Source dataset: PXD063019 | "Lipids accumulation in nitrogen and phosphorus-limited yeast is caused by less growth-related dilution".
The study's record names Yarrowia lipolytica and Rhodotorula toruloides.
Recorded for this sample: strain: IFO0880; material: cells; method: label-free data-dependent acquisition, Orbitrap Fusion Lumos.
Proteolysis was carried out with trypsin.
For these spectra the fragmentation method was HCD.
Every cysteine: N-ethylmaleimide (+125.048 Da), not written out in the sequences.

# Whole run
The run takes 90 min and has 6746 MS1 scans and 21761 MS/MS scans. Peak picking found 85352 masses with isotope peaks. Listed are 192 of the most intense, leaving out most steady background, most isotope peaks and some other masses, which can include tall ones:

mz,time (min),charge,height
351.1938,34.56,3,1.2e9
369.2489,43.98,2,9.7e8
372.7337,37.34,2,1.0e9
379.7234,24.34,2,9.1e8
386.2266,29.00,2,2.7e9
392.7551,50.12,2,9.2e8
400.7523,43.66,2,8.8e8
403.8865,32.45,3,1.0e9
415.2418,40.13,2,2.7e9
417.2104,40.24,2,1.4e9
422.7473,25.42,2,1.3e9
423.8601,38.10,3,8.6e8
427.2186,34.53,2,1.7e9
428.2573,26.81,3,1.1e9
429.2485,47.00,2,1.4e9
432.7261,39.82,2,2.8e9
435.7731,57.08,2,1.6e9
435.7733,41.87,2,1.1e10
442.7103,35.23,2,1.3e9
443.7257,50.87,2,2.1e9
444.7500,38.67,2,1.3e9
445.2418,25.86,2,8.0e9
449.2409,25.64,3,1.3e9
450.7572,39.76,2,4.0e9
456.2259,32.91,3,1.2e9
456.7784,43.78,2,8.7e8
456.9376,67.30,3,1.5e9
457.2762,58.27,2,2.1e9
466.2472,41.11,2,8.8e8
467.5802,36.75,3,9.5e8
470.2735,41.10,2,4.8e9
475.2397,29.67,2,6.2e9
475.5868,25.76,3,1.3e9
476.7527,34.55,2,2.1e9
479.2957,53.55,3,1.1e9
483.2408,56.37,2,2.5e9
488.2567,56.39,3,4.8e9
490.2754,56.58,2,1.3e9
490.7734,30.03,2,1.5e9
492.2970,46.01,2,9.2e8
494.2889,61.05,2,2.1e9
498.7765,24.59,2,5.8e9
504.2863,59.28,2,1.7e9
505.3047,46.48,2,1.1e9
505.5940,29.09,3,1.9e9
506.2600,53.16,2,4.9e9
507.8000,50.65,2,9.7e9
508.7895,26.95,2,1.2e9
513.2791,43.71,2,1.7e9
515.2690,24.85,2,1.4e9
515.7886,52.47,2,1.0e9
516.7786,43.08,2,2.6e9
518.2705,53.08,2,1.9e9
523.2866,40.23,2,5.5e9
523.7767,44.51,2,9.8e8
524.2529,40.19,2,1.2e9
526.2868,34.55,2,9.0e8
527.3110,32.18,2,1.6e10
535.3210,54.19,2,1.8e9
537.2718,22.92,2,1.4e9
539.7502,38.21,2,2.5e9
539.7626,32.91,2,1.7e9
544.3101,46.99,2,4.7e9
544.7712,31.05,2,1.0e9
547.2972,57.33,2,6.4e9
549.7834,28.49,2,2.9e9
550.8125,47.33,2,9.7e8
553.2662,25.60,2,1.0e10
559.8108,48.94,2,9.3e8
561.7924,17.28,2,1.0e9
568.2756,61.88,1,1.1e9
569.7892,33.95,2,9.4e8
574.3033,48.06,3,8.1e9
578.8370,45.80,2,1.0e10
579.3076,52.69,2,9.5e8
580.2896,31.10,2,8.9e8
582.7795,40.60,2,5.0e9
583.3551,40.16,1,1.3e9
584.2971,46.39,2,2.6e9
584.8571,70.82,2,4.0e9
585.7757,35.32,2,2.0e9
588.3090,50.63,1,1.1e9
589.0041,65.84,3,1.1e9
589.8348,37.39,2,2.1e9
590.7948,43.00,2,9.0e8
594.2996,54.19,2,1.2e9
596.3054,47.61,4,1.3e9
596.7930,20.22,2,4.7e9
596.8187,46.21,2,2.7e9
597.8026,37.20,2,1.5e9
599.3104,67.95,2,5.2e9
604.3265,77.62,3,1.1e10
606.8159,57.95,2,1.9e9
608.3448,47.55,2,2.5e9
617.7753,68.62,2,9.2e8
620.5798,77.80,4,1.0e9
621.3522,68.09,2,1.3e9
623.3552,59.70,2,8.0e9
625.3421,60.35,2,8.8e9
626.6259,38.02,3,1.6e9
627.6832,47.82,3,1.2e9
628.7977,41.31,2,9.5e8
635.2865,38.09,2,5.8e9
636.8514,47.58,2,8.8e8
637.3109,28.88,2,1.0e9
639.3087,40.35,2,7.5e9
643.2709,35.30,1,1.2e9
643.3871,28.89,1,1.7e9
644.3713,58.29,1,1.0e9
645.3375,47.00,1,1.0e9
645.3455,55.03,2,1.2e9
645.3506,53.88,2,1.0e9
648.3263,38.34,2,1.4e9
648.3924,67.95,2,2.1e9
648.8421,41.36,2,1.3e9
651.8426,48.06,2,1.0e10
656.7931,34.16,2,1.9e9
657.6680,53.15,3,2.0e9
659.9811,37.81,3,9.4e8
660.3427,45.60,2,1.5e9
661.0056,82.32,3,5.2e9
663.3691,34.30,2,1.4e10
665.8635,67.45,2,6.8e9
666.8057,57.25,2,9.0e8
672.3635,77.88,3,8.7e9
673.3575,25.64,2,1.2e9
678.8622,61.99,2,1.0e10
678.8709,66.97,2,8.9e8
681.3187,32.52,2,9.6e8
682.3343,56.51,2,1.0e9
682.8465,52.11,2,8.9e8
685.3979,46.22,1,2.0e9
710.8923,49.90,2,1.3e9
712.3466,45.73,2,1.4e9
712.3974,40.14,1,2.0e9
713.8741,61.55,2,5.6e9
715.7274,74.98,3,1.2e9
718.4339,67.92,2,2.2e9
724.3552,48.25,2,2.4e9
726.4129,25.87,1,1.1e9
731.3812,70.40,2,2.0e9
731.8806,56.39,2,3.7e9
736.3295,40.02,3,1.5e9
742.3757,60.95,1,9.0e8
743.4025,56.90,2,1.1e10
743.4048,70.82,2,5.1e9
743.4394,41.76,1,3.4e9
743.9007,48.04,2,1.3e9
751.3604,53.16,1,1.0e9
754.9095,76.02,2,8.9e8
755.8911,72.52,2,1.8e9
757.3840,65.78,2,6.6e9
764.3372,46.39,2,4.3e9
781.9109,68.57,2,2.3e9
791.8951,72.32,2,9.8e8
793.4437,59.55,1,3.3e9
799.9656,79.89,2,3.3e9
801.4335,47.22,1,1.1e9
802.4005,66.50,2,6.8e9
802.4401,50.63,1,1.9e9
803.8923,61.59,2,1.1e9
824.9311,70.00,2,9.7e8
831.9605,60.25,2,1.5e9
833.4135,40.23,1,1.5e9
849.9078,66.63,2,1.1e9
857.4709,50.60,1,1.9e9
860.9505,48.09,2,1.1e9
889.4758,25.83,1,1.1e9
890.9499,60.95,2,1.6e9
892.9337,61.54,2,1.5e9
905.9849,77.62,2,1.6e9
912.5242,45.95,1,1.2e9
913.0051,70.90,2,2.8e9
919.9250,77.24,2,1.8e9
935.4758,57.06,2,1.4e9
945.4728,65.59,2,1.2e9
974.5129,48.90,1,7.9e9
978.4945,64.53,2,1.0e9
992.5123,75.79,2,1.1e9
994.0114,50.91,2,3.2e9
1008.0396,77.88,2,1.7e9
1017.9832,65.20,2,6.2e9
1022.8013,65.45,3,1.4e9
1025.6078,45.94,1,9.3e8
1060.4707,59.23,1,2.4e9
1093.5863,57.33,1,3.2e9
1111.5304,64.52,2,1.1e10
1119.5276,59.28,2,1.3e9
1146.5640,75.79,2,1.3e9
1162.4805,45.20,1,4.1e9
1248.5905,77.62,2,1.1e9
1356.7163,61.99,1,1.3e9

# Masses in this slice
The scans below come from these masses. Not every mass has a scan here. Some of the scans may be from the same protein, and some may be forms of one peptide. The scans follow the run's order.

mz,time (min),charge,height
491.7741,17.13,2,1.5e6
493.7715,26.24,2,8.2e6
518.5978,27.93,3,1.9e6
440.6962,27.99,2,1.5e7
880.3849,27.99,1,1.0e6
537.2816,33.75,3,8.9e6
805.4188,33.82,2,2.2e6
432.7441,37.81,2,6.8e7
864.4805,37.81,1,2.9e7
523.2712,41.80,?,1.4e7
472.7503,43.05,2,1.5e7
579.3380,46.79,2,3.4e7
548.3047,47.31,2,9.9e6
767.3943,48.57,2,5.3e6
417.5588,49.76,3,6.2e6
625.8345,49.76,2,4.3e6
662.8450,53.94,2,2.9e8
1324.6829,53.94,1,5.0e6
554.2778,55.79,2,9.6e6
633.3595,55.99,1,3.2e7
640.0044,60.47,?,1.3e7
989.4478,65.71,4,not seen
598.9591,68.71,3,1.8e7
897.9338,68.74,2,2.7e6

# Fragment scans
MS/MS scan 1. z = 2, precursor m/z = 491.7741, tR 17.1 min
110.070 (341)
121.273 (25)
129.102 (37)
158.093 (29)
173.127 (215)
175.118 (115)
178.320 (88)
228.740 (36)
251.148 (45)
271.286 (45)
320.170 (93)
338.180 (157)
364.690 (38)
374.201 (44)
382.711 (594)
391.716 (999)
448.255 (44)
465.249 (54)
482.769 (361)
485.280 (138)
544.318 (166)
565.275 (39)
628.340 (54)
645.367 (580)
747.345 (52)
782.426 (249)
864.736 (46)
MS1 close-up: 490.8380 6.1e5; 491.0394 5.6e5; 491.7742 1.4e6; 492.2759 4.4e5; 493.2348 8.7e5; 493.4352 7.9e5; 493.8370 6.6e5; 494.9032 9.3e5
ID: SLHTQQLR
Posterior probability: 0.90
Also possible: -
From: Rho-GAP domain-containing protein (FGENESH: predicted gene_11.86, A0A0K3CJ88)
Interpreted peaks:
  110.070 imm. H
  158.093 y1-NH3
  173.127 a2
  175.118 y1
  251.148 LH internal
  320.170 b3-H2O
  338.180 b3
  382.711 y6-H2O++
  391.716 y6++
  448.255 y7++
  482.769 parent-H2O++
  544.318 y4
  628.340 y5-NH3
  645.367 y5
  782.426 y6

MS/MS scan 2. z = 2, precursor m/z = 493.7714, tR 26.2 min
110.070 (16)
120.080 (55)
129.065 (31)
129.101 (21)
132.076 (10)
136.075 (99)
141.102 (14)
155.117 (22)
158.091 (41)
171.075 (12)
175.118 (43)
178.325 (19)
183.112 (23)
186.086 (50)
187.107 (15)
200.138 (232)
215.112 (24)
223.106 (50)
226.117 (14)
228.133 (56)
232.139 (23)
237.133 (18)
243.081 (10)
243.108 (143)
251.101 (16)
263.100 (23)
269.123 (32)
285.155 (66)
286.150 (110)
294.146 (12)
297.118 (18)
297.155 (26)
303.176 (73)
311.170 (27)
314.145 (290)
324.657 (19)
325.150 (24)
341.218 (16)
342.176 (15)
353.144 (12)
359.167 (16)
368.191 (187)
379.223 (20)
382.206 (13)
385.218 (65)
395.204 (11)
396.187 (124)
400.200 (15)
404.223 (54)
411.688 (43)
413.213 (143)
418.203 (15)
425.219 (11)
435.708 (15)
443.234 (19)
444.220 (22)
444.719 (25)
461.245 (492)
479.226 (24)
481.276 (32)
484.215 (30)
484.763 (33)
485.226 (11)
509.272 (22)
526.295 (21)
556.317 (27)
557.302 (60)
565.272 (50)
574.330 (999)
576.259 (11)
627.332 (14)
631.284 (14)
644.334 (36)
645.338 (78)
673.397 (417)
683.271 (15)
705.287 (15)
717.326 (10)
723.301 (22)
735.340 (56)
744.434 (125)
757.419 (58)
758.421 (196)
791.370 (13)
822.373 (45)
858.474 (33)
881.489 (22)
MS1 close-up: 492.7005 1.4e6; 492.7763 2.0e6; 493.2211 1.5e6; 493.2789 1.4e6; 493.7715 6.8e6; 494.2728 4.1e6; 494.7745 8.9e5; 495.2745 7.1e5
ID: GANAVIGTAGR
Posterior probability: 0.99
Also possible: -
From: Threonine/serine exporter-like N-terminal domain-containing protein (AAT19DRAFT_8591, A0A2T0AHQ1)
Interpreted peaks:
  129.065 b2
  158.091 y1-NH3
  175.118 y1
  186.086 AN internal
  215.112 a3
  232.139 y2
  243.108 b3
  285.155 NAV internal
  286.150 y3-NH3
  297.118 b4-NH3
  303.176 y3
  314.145 b4
  341.218 AVIG internal
  385.218 a5
  395.204 b5-H2O
  396.187 b5-NH3
  404.223 y4
  413.213 b5
  443.234 y5-H2O
  444.220 y5-NH3
  461.245 y5
  484.763 parent-H2O++
  509.272 b6-NH3
  526.295 b6
  556.317 y6-H2O
  557.302 y6-NH3
  574.330 y6
  673.397 y7
  744.434 y8
  858.474 y9

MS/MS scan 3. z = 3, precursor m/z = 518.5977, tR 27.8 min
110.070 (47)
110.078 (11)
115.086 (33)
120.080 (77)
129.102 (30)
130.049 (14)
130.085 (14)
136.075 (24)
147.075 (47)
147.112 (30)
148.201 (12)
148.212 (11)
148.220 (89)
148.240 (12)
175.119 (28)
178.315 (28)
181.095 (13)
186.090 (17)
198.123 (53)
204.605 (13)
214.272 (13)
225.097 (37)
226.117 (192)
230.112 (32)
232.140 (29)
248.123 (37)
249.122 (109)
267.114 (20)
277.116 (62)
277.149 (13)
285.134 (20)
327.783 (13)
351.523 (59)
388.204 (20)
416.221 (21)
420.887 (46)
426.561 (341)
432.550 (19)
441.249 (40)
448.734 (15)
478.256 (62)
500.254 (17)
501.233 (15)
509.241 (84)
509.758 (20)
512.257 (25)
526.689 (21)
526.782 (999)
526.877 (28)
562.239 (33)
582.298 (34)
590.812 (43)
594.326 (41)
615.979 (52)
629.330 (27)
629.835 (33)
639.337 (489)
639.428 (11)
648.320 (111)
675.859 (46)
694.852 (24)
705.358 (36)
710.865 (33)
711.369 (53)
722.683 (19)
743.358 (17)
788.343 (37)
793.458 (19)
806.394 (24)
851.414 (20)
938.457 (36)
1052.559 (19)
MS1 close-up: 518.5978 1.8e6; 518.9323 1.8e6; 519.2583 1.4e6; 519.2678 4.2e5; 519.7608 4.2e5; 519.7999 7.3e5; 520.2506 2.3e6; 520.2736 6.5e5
ID: FEPQPPNTAGSRPR
Posterior probability: 0.90
Also possible: -
From: FGENESH: predicted gene_6.66 protein (FGENESH: predicted gene_6.66, A0A0K3CEE3)
Interpreted peaks:
  120.080 imm. F
  175.119 y1
  198.123 PQ-CO internal
  226.117 PQ internal
  230.112 TAG internal
  249.122 a2
  277.116 b2
  426.561 y12+++
  478.256 y9++
  526.782 y10++
  582.298 y11-NH3++
  590.812 y11++
  639.337 y12++
  694.852 y13-H2O++
  1052.559 y10

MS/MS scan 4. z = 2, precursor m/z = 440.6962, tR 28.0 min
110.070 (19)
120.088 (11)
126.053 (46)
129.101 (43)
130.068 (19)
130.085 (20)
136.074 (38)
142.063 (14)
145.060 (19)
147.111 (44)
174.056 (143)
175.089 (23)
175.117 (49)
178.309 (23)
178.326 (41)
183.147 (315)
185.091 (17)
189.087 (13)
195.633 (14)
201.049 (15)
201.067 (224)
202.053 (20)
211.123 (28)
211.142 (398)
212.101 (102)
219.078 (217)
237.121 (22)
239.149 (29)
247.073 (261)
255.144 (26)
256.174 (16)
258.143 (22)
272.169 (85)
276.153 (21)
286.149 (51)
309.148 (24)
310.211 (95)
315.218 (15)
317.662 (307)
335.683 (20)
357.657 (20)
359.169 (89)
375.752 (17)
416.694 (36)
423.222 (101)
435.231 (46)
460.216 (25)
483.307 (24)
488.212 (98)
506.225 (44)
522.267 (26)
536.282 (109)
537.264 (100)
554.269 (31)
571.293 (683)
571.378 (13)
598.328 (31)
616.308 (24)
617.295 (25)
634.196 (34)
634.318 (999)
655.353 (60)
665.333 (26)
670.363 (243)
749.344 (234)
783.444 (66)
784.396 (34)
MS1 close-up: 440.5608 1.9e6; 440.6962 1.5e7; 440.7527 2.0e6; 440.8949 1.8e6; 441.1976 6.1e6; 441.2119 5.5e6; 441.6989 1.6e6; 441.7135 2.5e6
ID: MDPNFEK
Posterior probability: 0.98
Also possible: -
From: FGENESH: predicted gene_6.66 protein (FGENESH: predicted gene_6.66, A0A0K3CEE3)
Interpreted peaks:
  129.101 y1-H2O
  130.085 y1-NH3
  147.111 y1
  219.078 a2
  247.073 b2
  258.143 y2-H2O
  276.153 y2
  309.148 y5-NH3++
  317.662 y5++
  359.169 PNF internal
  423.222 y3
  488.212 PNFE internal
  537.264 y4
  616.308 y5-H2O
  617.295 y5-NH3
  634.318 y5
  749.344 y6

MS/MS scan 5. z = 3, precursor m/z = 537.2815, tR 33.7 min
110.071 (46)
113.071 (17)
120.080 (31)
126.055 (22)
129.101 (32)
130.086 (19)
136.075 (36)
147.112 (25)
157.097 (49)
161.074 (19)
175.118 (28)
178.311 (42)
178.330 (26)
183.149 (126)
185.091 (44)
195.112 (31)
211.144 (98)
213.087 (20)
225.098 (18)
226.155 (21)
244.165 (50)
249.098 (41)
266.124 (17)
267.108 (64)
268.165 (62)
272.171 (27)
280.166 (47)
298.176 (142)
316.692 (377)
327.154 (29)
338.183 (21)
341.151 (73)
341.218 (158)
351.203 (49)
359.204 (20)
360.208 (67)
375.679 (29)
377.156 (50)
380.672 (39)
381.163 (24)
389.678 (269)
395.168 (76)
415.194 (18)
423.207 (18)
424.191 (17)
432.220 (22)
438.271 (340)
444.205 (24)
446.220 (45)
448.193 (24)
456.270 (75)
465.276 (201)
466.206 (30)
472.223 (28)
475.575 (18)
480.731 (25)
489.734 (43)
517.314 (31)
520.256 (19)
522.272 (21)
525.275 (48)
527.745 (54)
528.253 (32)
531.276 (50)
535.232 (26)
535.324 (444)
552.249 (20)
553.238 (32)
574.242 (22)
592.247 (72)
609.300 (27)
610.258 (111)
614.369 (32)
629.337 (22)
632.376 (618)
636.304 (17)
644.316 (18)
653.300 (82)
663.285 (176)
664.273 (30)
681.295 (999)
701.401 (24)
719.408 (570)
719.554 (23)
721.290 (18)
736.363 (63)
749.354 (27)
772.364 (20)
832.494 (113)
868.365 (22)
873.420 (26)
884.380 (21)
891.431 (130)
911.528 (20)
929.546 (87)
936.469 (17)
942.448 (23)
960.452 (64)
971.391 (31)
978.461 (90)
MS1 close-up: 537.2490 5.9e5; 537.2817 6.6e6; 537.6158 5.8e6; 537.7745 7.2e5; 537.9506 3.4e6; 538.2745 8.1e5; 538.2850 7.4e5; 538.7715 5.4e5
ID: EHQASGAPLSPPPPPK
Posterior probability: 0.99
Also possible: -
From: FGENESH: predicted gene_6.66 protein (FGENESH: predicted gene_6.66, A0A0K3CEE3)
Interpreted peaks:
  110.071 imm. H
  129.101 y1-H2O
  130.086 y1-NH3
  147.112 y1
  157.097 SP-CO internal
  183.149 PL-CO internal
  185.091 SP internal
  195.112 PP internal
  211.144 PL internal
  226.155 y2-H2O
  244.165 y2
  249.098 b2-H2O
  266.124 HQ internal
  267.108 b2
  268.165 y5++
  280.166 PLS-H2O internal
  298.176 PLS internal
  316.692 y6++
  341.151 b7++
  341.218 y3
  351.203 y7-H2O++
  360.208 y7++
  377.156 b3-H2O
  380.672 b8-H2O++
  381.163 b8-NH3++
  389.678 b8++
  395.168 b3
  424.191 HQAS internal
  438.271 y4
  446.220 b9++
  448.193 b4-H2O
  456.270 y9-H2O++
  465.276 y9++
  466.206 b4
  480.731 b10-H2O++
  489.734 b10++
  531.276 parent-H2O+++
  535.324 y5
  553.238 b5
  592.247 b6-H2O
  610.258 b6
  632.376 y6
  653.300 a7
  663.285 b7-H2O
  664.273 b7-NH3
  681.295 b7
  701.401 y7-H2O
  719.408 y7
  832.494 y8
  873.420 b9-H2O
  891.431 b9
  911.528 y9-H2O
  929.546 y9
  960.452 b10-H2O
  978.461 b10

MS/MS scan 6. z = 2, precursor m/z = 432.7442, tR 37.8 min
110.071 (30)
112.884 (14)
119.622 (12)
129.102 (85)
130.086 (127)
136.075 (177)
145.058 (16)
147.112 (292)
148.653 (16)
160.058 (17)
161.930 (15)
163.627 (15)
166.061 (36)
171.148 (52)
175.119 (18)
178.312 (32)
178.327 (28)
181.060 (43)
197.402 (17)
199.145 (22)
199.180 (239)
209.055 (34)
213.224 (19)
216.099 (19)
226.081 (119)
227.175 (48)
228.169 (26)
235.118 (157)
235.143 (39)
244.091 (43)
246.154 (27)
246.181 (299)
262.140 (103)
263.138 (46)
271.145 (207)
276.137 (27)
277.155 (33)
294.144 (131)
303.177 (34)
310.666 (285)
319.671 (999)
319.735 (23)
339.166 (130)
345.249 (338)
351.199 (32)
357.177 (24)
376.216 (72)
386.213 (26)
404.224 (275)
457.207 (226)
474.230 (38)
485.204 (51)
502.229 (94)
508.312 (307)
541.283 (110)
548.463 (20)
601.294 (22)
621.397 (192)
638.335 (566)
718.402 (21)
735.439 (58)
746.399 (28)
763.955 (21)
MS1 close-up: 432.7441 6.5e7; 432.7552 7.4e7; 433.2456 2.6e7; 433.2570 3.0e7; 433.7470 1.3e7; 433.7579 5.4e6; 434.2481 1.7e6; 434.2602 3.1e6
ID: ENLYVVK
Posterior probability: 0.99
Also possible: -
From: ENTH domain-containing protein (AAT19DRAFT_12270, A0A2T0AFR9)
Interpreted peaks:
  129.102 y1-H2O
  130.086 y1-NH3
  136.075 imm. Y
  147.112 y1
  216.099 a2
  226.081 b2-H2O
  228.169 y2-H2O
  244.091 b2
  246.181 y2
  339.166 b3-H2O
  345.249 y3
  357.177 b3
  502.229 b4-H2O
  508.312 y4
  601.294 b5-H2O
  621.397 y5
  735.439 y6

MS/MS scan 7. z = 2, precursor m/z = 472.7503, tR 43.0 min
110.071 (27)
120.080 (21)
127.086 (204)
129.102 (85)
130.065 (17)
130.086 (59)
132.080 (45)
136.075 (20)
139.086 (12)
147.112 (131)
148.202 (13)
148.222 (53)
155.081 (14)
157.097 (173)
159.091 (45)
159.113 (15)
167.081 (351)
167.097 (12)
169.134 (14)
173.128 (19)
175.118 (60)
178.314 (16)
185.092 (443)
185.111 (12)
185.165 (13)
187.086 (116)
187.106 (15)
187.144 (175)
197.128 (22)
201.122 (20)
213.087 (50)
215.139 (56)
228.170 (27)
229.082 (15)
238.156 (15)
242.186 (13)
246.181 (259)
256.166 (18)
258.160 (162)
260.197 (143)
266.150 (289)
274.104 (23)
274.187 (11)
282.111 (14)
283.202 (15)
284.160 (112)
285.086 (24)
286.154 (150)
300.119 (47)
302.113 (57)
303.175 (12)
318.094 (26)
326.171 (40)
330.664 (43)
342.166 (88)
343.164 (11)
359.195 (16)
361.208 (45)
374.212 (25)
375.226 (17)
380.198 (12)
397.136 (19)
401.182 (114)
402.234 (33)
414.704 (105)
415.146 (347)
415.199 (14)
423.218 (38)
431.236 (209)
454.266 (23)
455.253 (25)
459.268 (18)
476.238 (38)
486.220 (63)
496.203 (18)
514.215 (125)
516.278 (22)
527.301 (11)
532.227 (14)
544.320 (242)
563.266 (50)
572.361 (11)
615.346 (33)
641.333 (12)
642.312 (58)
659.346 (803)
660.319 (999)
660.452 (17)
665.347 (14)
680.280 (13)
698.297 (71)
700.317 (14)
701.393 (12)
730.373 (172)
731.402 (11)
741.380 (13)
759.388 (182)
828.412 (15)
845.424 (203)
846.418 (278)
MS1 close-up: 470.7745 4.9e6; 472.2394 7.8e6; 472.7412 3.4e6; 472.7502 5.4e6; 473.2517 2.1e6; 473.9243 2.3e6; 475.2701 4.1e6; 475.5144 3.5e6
ID: VWDLGAQR
Posterior probability: 0.99
Also possible: -
From: DDB1- and CUL4-associated factor 13 (FGENESH: predicted gene_6.358, A0A0K3CGC4)
Interpreted peaks:
  159.091 imm. W
  175.118 y1
  258.160 a2
  286.154 b2
  303.175 y2
  374.212 y3
  401.182 b3
  414.704 y7-NH3++
  415.199 WDL internal
  423.218 y7++
  431.236 y4
  527.301 y5-NH3
  544.320 y5
  641.333 y6-H2O
  659.346 y6
  845.424 y7

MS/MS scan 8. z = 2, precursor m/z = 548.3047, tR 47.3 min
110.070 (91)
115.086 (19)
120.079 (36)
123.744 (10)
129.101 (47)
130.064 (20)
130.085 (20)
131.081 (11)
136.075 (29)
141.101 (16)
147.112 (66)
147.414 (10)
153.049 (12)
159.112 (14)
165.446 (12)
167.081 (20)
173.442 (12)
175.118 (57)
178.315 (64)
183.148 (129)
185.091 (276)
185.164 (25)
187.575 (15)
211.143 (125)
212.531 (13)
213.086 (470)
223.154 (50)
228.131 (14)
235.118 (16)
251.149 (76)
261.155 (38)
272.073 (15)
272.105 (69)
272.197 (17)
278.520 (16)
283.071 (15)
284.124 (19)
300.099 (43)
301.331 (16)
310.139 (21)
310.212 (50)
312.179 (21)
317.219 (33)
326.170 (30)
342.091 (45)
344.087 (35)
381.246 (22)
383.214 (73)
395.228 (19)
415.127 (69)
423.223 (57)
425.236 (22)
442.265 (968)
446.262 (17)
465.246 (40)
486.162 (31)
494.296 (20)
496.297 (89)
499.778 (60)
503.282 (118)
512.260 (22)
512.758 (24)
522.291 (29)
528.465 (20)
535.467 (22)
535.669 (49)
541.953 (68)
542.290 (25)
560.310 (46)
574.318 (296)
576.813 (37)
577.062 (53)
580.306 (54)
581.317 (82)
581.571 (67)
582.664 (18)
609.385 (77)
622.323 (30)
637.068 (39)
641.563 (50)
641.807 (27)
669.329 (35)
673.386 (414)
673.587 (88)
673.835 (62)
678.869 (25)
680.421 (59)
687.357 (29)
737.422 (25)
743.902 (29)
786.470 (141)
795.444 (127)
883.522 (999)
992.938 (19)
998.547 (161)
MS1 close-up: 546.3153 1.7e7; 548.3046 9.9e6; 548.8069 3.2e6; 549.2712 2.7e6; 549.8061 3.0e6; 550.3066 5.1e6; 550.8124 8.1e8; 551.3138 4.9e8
ID: no peptide assigned

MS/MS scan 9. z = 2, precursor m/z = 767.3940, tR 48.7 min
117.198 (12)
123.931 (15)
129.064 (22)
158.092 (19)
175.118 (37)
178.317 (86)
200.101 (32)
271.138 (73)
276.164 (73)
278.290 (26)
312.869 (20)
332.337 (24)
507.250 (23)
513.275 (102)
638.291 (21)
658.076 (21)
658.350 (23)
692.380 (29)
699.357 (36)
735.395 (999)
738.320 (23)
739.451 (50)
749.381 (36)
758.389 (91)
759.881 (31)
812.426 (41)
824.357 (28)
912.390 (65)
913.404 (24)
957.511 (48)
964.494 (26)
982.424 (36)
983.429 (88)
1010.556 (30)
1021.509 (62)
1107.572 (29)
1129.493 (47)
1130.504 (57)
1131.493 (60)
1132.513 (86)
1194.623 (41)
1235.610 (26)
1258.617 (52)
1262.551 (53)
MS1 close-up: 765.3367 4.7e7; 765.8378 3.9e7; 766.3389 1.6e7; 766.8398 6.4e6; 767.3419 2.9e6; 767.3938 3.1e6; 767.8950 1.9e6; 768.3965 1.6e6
ID: IRQDWIGIM(ox)ETR
Posterior probability: 0.90
Also possible: -
From: FGENESH: predicted gene_3.195 protein (FGENESH: predicted gene_3.195, A0A0K3CAJ1)
Interpreted peaks:
  158.092 y1-NH3
  175.118 y1
  276.164 y2
  513.275 b4
  658.350 y6-CH4SO
  699.357 b5
  735.395 parent-CH4SO++
  758.389 parent-H2O++
  957.511 y8-CH4SO
  1021.509 y8
  1194.623 b10-CH4SO
  1258.617 b10

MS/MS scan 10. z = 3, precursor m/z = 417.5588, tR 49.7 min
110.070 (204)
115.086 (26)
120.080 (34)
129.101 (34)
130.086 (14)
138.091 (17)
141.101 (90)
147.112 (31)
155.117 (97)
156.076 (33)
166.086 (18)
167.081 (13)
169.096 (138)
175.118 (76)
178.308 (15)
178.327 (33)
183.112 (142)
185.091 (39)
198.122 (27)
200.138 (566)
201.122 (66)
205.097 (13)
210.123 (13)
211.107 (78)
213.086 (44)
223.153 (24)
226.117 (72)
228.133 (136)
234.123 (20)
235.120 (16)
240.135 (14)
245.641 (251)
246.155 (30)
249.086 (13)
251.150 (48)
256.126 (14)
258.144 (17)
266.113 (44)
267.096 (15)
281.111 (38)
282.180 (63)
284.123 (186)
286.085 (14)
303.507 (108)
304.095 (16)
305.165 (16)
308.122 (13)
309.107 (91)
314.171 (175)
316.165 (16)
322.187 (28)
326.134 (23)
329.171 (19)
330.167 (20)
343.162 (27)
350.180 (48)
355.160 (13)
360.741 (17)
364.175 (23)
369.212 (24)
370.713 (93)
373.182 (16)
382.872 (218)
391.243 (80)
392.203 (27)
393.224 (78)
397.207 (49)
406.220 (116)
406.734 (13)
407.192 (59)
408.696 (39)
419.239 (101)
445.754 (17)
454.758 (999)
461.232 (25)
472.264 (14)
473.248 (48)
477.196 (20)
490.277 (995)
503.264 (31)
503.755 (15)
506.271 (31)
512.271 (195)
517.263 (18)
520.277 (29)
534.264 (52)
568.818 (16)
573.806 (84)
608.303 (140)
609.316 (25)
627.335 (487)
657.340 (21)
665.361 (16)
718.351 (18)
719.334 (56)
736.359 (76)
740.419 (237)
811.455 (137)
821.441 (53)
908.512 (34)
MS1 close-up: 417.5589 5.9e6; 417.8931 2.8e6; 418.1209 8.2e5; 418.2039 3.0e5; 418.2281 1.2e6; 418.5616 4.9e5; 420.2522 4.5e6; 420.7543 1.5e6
ID: NLDPALHPFAR
Posterior probability: 0.99
Also possible: -
From: DDB1- and CUL4-associated factor 13 (FGENESH: predicted gene_6.358, A0A0K3CGC4)
Interpreted peaks:
  110.070 imm. H
  120.080 imm. F
  141.101 PA-CO internal
  169.096 PA internal
  175.118 y1
  185.091 DP-CO internal
  200.138 a2
  210.123 b2-H2O
  211.107 b2-NH3
  213.086 DP internal
  223.153 LH-CO internal
  228.133 b2
  235.120 HP internal
  245.641 y4++
  246.155 y2
  251.150 LH internal
  282.180 PAL internal
  284.123 DPA internal
  303.507 y8+++
  314.171 y5++
  316.165 PFA internal
  322.187 ALH internal
  326.134 b3-NH3
  343.162 b3
  370.713 y6++
  393.224 y3
  397.207 LDPA internal
  419.239 PALH internal
  454.758 y8++
  472.264 y4-H2O
  473.248 y4-NH3
  490.277 y4
  503.264 b9++
  503.755 y9-NH3++
  512.271 y9++
  568.818 y10++
  627.335 y5
  740.419 y6
  811.455 y7
  908.512 y8

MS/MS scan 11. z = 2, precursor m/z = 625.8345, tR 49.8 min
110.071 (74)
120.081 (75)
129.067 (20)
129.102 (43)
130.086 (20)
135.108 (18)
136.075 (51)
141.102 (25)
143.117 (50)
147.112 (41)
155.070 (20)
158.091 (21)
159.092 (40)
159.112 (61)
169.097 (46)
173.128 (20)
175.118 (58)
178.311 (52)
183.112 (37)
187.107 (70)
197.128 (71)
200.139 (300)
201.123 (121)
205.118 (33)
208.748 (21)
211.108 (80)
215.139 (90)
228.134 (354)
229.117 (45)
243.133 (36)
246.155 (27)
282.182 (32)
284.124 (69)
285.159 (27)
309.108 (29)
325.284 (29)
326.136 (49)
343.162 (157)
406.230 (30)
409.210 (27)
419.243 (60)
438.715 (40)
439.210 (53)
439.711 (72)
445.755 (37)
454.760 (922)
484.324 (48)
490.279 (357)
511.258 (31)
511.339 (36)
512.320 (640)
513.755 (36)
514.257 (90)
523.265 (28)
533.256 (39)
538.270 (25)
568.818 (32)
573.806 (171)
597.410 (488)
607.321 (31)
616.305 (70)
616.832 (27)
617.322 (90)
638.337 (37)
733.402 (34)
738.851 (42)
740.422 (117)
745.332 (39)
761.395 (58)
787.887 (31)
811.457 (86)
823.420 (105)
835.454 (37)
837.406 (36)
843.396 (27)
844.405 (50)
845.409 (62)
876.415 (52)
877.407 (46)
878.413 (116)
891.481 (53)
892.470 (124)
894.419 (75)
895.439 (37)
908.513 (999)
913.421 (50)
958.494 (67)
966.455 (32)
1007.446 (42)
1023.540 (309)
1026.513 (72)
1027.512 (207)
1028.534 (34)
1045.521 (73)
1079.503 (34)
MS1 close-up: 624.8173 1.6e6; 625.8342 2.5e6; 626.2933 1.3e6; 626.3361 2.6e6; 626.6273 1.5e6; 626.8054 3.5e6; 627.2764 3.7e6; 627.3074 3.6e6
Same neutral mass as scan 10, in a different charge state and at about the same time. The peaks in common include that scan's y1, y2, y4, y6, y7, y8, y8++ and y10++.
ID: NLDPALHPFAR
Posterior probability: 0.99
Also possible: -
From: DDB1- and CUL4-associated factor 13 (FGENESH: predicted gene_6.358, A0A0K3CGC4)
Interpreted peaks:
  110.071 imm. H
  120.081 imm. F
  141.102 PA-CO internal
  158.091 y1-NH3
  169.097 PA internal
  175.118 y1
  200.139 a2
  201.123 LD-CO internal
  211.108 b2-NH3
  228.134 b2
  229.117 LD internal
  246.155 y2
  282.182 PAL internal
  284.124 DPA internal
  326.136 b3-NH3
  343.162 b3
  406.230 y7++
  419.243 PALH internal
  454.760 y8++
  490.279 y4
  511.258 b5
  568.818 y10++
  616.832 parent-H2O++
  617.322 parent-NH3++
  733.402 a7
  740.422 y6
  761.395 b7
  811.457 y7
  891.481 y8-NH3
  908.513 y8
  1023.540 y9

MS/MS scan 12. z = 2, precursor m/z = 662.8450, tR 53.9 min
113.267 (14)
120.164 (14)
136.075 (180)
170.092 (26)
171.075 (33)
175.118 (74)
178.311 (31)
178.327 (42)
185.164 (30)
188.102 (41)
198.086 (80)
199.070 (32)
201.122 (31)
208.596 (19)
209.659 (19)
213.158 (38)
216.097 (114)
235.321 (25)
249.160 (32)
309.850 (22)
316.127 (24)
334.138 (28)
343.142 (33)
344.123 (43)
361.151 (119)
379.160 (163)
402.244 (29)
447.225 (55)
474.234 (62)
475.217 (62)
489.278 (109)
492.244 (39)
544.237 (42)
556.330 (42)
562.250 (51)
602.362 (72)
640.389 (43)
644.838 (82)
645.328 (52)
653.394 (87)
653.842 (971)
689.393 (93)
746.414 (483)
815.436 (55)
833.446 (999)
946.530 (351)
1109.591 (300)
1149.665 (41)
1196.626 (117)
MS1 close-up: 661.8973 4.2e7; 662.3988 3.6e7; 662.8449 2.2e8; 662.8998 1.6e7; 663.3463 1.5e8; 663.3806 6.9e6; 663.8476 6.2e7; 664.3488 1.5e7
ID: QSYLSGSLSNLR
Posterior probability: 0.99
Also possible: -
From: aspartate kinase (FGENESH: predicted gene_6.162, A0A0K3CCC1)
Interpreted peaks:
  136.075 imm. Y
  175.118 y1
  188.102 a2
  198.086 b2-H2O
  199.070 b2-NH3
  201.122 LS internal
  216.097 b2
  361.151 b3-H2O
  379.160 b3
  402.244 y3
  474.234 b4-H2O
  475.217 b4-NH3
  489.278 y4
  492.244 b4
  562.250 b5-NH3
  602.362 y5
  653.842 parent-H2O++
  689.393 y6
  746.414 y7
  815.436 y8-H2O
  833.446 y8
  946.530 y9
  1109.591 y10
  1196.626 y11

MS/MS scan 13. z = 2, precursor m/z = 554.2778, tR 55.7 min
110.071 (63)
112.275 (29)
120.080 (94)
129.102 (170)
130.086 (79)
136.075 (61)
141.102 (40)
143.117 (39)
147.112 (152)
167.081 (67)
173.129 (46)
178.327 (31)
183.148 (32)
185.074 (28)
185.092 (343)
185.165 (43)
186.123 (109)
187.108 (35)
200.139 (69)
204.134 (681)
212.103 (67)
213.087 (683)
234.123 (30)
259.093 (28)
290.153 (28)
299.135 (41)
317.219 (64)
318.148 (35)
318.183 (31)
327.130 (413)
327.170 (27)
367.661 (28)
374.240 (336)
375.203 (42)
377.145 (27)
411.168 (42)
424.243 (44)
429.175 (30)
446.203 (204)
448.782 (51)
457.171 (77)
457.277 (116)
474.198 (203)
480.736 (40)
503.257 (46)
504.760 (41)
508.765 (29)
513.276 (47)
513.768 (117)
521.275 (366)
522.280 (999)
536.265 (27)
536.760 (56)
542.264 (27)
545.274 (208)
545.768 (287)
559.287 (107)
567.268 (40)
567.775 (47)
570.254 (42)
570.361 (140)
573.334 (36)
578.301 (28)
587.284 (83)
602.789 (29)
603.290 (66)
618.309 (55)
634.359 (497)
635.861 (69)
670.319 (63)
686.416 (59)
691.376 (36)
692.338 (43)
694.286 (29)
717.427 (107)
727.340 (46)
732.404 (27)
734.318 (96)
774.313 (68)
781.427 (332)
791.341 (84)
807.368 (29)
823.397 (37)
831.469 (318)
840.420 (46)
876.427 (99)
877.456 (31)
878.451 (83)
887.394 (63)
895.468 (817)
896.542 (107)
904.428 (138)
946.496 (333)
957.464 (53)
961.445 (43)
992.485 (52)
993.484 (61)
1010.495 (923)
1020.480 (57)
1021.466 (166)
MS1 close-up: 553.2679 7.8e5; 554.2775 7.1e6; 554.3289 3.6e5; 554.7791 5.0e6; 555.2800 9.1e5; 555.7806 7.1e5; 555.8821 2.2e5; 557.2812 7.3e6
ID: PDNFLM(ox)GIGK
Posterior probability: 0.99
Also possible: -
From: non-specific serine/threonine protein kinase (RHTO0S_08e02432g, A0A061B0U4)
Interpreted peaks:
  120.080 imm. F
  129.102 y1-H2O
  130.086 y1-NH3
  147.112 y1
  185.092 a2
  186.123 y2-H2O
  187.108 y2-NH3
  204.134 y2
  213.087 b2
  299.135 a3
  317.219 y3
  318.148 LM(ox)G internal
  327.130 b3
  374.240 y4
  375.203 NFL internal
  377.145 DNF internal
  446.203 a4
  457.171 b4-NH3
  457.277 y5-CH4SO
  474.198 b4
  521.275 y5
  522.280 parent-CH4SO++
  545.274 parent-H2O++
  545.768 parent-NH3++
  559.287 a5
  570.254 b5-NH3
  570.361 y6-CH4SO
  587.284 b5
  634.359 y6
  670.319 b6-CH4SO
  717.427 y7-CH4SO
  727.340 b7-CH4SO
  734.318 b6
  774.313 b7-NH3
  781.427 y7
  791.341 b7
  831.469 y8-CH4SO
  840.420 b8-CH4SO
  876.427 a8
  878.451 y8-NH3
  887.394 b8-NH3
  895.468 y8
  904.428 b8
  946.496 y9-CH4SO
  961.445 b9
  992.485 y9-H2O
  993.484 y9-H2O 13C
  1010.495 y9

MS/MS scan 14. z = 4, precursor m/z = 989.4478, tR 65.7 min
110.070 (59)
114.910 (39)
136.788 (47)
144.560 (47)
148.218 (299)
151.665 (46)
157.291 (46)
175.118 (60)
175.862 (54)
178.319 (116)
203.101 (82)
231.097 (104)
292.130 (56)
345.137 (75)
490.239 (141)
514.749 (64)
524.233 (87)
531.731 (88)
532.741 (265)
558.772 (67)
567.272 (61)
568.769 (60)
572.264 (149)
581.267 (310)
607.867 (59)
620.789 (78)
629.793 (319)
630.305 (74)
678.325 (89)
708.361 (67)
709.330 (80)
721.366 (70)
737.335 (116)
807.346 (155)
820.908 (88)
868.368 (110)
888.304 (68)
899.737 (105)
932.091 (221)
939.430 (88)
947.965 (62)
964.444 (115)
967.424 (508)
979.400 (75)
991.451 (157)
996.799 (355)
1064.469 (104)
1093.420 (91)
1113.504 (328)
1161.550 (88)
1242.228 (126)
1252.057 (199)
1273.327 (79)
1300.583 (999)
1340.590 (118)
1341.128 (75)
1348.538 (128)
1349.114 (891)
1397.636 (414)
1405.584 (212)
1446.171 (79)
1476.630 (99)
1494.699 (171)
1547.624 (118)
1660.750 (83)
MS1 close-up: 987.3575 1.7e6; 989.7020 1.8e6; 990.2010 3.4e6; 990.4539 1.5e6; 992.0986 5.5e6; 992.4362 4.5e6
ID: TEGGAGGNSHVPPPPPGGYPFPSHLAAGPSANGDAMDWER
Posterior probability: 0.99
Also possible: -
From: FGENESH: predicted gene_6.66 protein (FGENESH: predicted gene_6.66, A0A0K3CEE3)
Interpreted peaks:
  110.070 imm. H
  175.118 y1
  203.101 a2
  231.097 b2
  345.137 b4
  490.239 y3
  524.233 b12-NH3++
  532.741 b12++
  572.264 b13-H2O++
  581.267 b13++
  620.789 b14-H2O++
  629.793 b14++
  678.325 b15++
  807.346 y6
  868.368 b10
  899.737 y26+++
  932.091 y27+++
  939.430 a11
  964.444 y28+++
  967.424 b11
  979.400 y8
  991.451 y19++
  996.799 y29+++
  1064.469 b12
  1093.420 y9
  1113.504 y21++
  1161.550 b13
  1242.228 y38+++
  1252.057 y24++
  1300.583 y25++
  1340.590 y26-NH3++
  1348.538 y12
  1349.114 y26++
  1397.636 y27++
  1405.584 y13
  1446.171 y28++
  1476.630 y14
  1494.699 y29++
  1547.624 y15
  1660.750 y16

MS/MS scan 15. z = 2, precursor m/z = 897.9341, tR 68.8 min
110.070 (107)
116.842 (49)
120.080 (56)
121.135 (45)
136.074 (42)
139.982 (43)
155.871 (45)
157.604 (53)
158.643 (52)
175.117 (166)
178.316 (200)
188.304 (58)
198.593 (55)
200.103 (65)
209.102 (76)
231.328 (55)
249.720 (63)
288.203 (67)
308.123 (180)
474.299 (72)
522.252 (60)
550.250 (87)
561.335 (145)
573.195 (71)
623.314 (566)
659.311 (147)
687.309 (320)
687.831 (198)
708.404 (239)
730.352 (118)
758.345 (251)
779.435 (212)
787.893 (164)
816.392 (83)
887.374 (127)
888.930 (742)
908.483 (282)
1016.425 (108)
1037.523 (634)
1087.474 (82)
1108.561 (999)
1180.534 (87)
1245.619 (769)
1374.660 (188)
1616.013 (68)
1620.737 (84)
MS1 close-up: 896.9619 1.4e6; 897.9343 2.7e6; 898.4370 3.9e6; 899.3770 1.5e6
ID: YGSLEHAEEAFSSVIR
Posterior probability: 0.99
Also possible: -
From: FGENESH: predicted gene_6.66 protein (FGENESH: predicted gene_6.66, A0A0K3CEE3)
Interpreted peaks:
  110.070 imm. H
  120.080 imm. F
  136.074 imm. Y
  175.117 y1
  209.102 HA internal
  288.203 y2
  308.123 b3
  474.299 y4
  522.252 a5
  550.250 b5
  561.335 y5
  623.314 y11++
  659.311 a6
  687.309 b6
  687.831 y12++
  708.404 y6
  730.352 a7
  758.345 b7
  779.435 y7
  787.893 y14++
  816.392 y15++
  888.930 parent-H2O++
  908.483 y8
  1016.425 b9
  1037.523 y9
  1087.474 b10
  1108.561 y10
  1245.619 y11
  1374.660 y12
  1620.737 b15

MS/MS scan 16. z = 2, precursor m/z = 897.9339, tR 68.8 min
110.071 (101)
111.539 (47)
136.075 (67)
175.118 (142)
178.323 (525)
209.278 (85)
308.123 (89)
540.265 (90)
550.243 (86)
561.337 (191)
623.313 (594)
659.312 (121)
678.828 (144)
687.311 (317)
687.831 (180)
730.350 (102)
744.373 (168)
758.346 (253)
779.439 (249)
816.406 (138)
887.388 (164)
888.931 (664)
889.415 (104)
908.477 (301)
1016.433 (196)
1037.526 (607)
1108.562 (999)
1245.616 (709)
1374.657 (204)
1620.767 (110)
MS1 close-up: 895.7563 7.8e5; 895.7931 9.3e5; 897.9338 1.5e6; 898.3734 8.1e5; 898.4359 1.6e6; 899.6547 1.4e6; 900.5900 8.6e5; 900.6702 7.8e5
The same precursor as scan 15 and at about the same time. Shared peaks include that scan's y8, y9, y10, y11, y11++, y12, y12++ and y15++.
ID: YGSLEHAEEAFSSVIR
Posterior probability: 0.99
Also possible: -
From: FGENESH: predicted gene_6.66 protein (FGENESH: predicted gene_6.66, A0A0K3CEE3)
Interpreted peaks:
  110.071 imm. H
  136.075 imm. Y
  175.118 y1
  308.123 b3
  550.243 b5
  561.337 y5
  623.313 y11++
  659.312 a6
  678.828 y12-H2O++
  687.311 b6
  687.831 y12++
  730.350 a7
  744.373 y13++
  758.346 b7
  779.439 y7
  816.406 y15++
  887.388 b8
  888.931 parent-H2O++
  889.415 parent-NH3++
  908.477 y8
  1016.433 b9
  1037.526 y9
  1108.562 y10
  1245.616 y11
  1374.657 y12
  1620.767 b15

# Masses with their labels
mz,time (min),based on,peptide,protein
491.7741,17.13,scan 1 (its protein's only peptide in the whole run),SLHTQQLR,Rho-GAP domain-containing protein (A0A0K3CJ88) (rests on one peptide)
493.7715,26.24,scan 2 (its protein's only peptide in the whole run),GANAVIGTAGR,Threonine/serine exporter-like N-terminal domain-containing protein (A0A2T0AHQ1) (rests on one peptide)
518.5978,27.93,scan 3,FEPQPPNTAGSRPR,FGENESH: predicted gene_6.66 protein (A0A0K3CEE3)
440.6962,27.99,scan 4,MDPNFEK,FGENESH: predicted gene_6.66 protein (A0A0K3CEE3)
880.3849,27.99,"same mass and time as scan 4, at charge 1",MDPNFEK,FGENESH: predicted gene_6.66 protein (A0A0K3CEE3)
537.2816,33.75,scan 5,EHQASGAPLSPPPPPK,FGENESH: predicted gene_6.66 protein (A0A0K3CEE3)
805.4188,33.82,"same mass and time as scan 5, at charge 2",EHQASGAPLSPPPPPK,FGENESH: predicted gene_6.66 protein (A0A0K3CEE3)
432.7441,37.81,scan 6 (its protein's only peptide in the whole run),ENLYVVK,ENTH domain-containing protein (A0A2T0AFR9) (rests on one peptide)
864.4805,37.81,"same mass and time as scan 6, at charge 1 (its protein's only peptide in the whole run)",ENLYVVK,ENTH domain-containing protein (A0A2T0AFR9) (rests on one peptide)
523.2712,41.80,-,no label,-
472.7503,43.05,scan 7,VWDLGAQR,DDB1- and CUL4-associated factor 13 (A0A0K3CGC4)
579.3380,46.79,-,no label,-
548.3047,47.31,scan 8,no label,-
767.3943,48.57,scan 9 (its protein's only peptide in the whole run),IRQDWIGIM(ox)ETR,FGENESH: predicted gene_3.195 protein (A0A0K3CAJ1) (rests on one peptide)
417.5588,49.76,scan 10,NLDPALHPFAR,DDB1- and CUL4-associated factor 13 (A0A0K3CGC4)
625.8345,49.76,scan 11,NLDPALHPFAR,DDB1- and CUL4-associated factor 13 (A0A0K3CGC4)
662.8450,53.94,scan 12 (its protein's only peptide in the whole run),QSYLSGSLSNLR,aspartate kinase (A0A0K3CCC1) (rests on one peptide)
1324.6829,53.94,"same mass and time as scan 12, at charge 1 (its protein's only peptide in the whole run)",QSYLSGSLSNLR,aspartate kinase (A0A0K3CCC1) (rests on one peptide)
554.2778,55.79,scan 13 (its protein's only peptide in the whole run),PDNFLM(ox)GIGK,non-specific serine/threonine protein kinase (A0A061B0U4) (rests on one peptide)
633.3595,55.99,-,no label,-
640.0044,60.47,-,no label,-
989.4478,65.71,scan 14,TEGGAGGNSHVPPPPPGGYPFPSHLAAGPSANGDAMDWER,FGENESH: predicted gene_6.66 protein (A0A0K3CEE3)
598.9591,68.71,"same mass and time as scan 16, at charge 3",YGSLEHAEEAFSSVIR,FGENESH: predicted gene_6.66 protein (A0A0K3CEE3)
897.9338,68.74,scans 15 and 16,YGSLEHAEEAFSSVIR,FGENESH: predicted gene_6.66 protein (A0A0K3CEE3)

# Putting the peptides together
- Scans 3, 4, 5, 14, 15 and 16: 5 peptides of FGENESH: predicted gene_6.66 protein (FGENESH: predicted gene_6.66, A0A0K3CEE3). These scans cover residues 187-209, 434-449, 521-534 and 597-636 of its 1054 residues.
- Scans 7, 10 and 11: 2 peptides of DDB1- and CUL4-associated factor 13 (FGENESH: predicted gene_6.358, A0A0K3CGC4). These scans cover residues 43-53 and 110-117 of its 532 residues.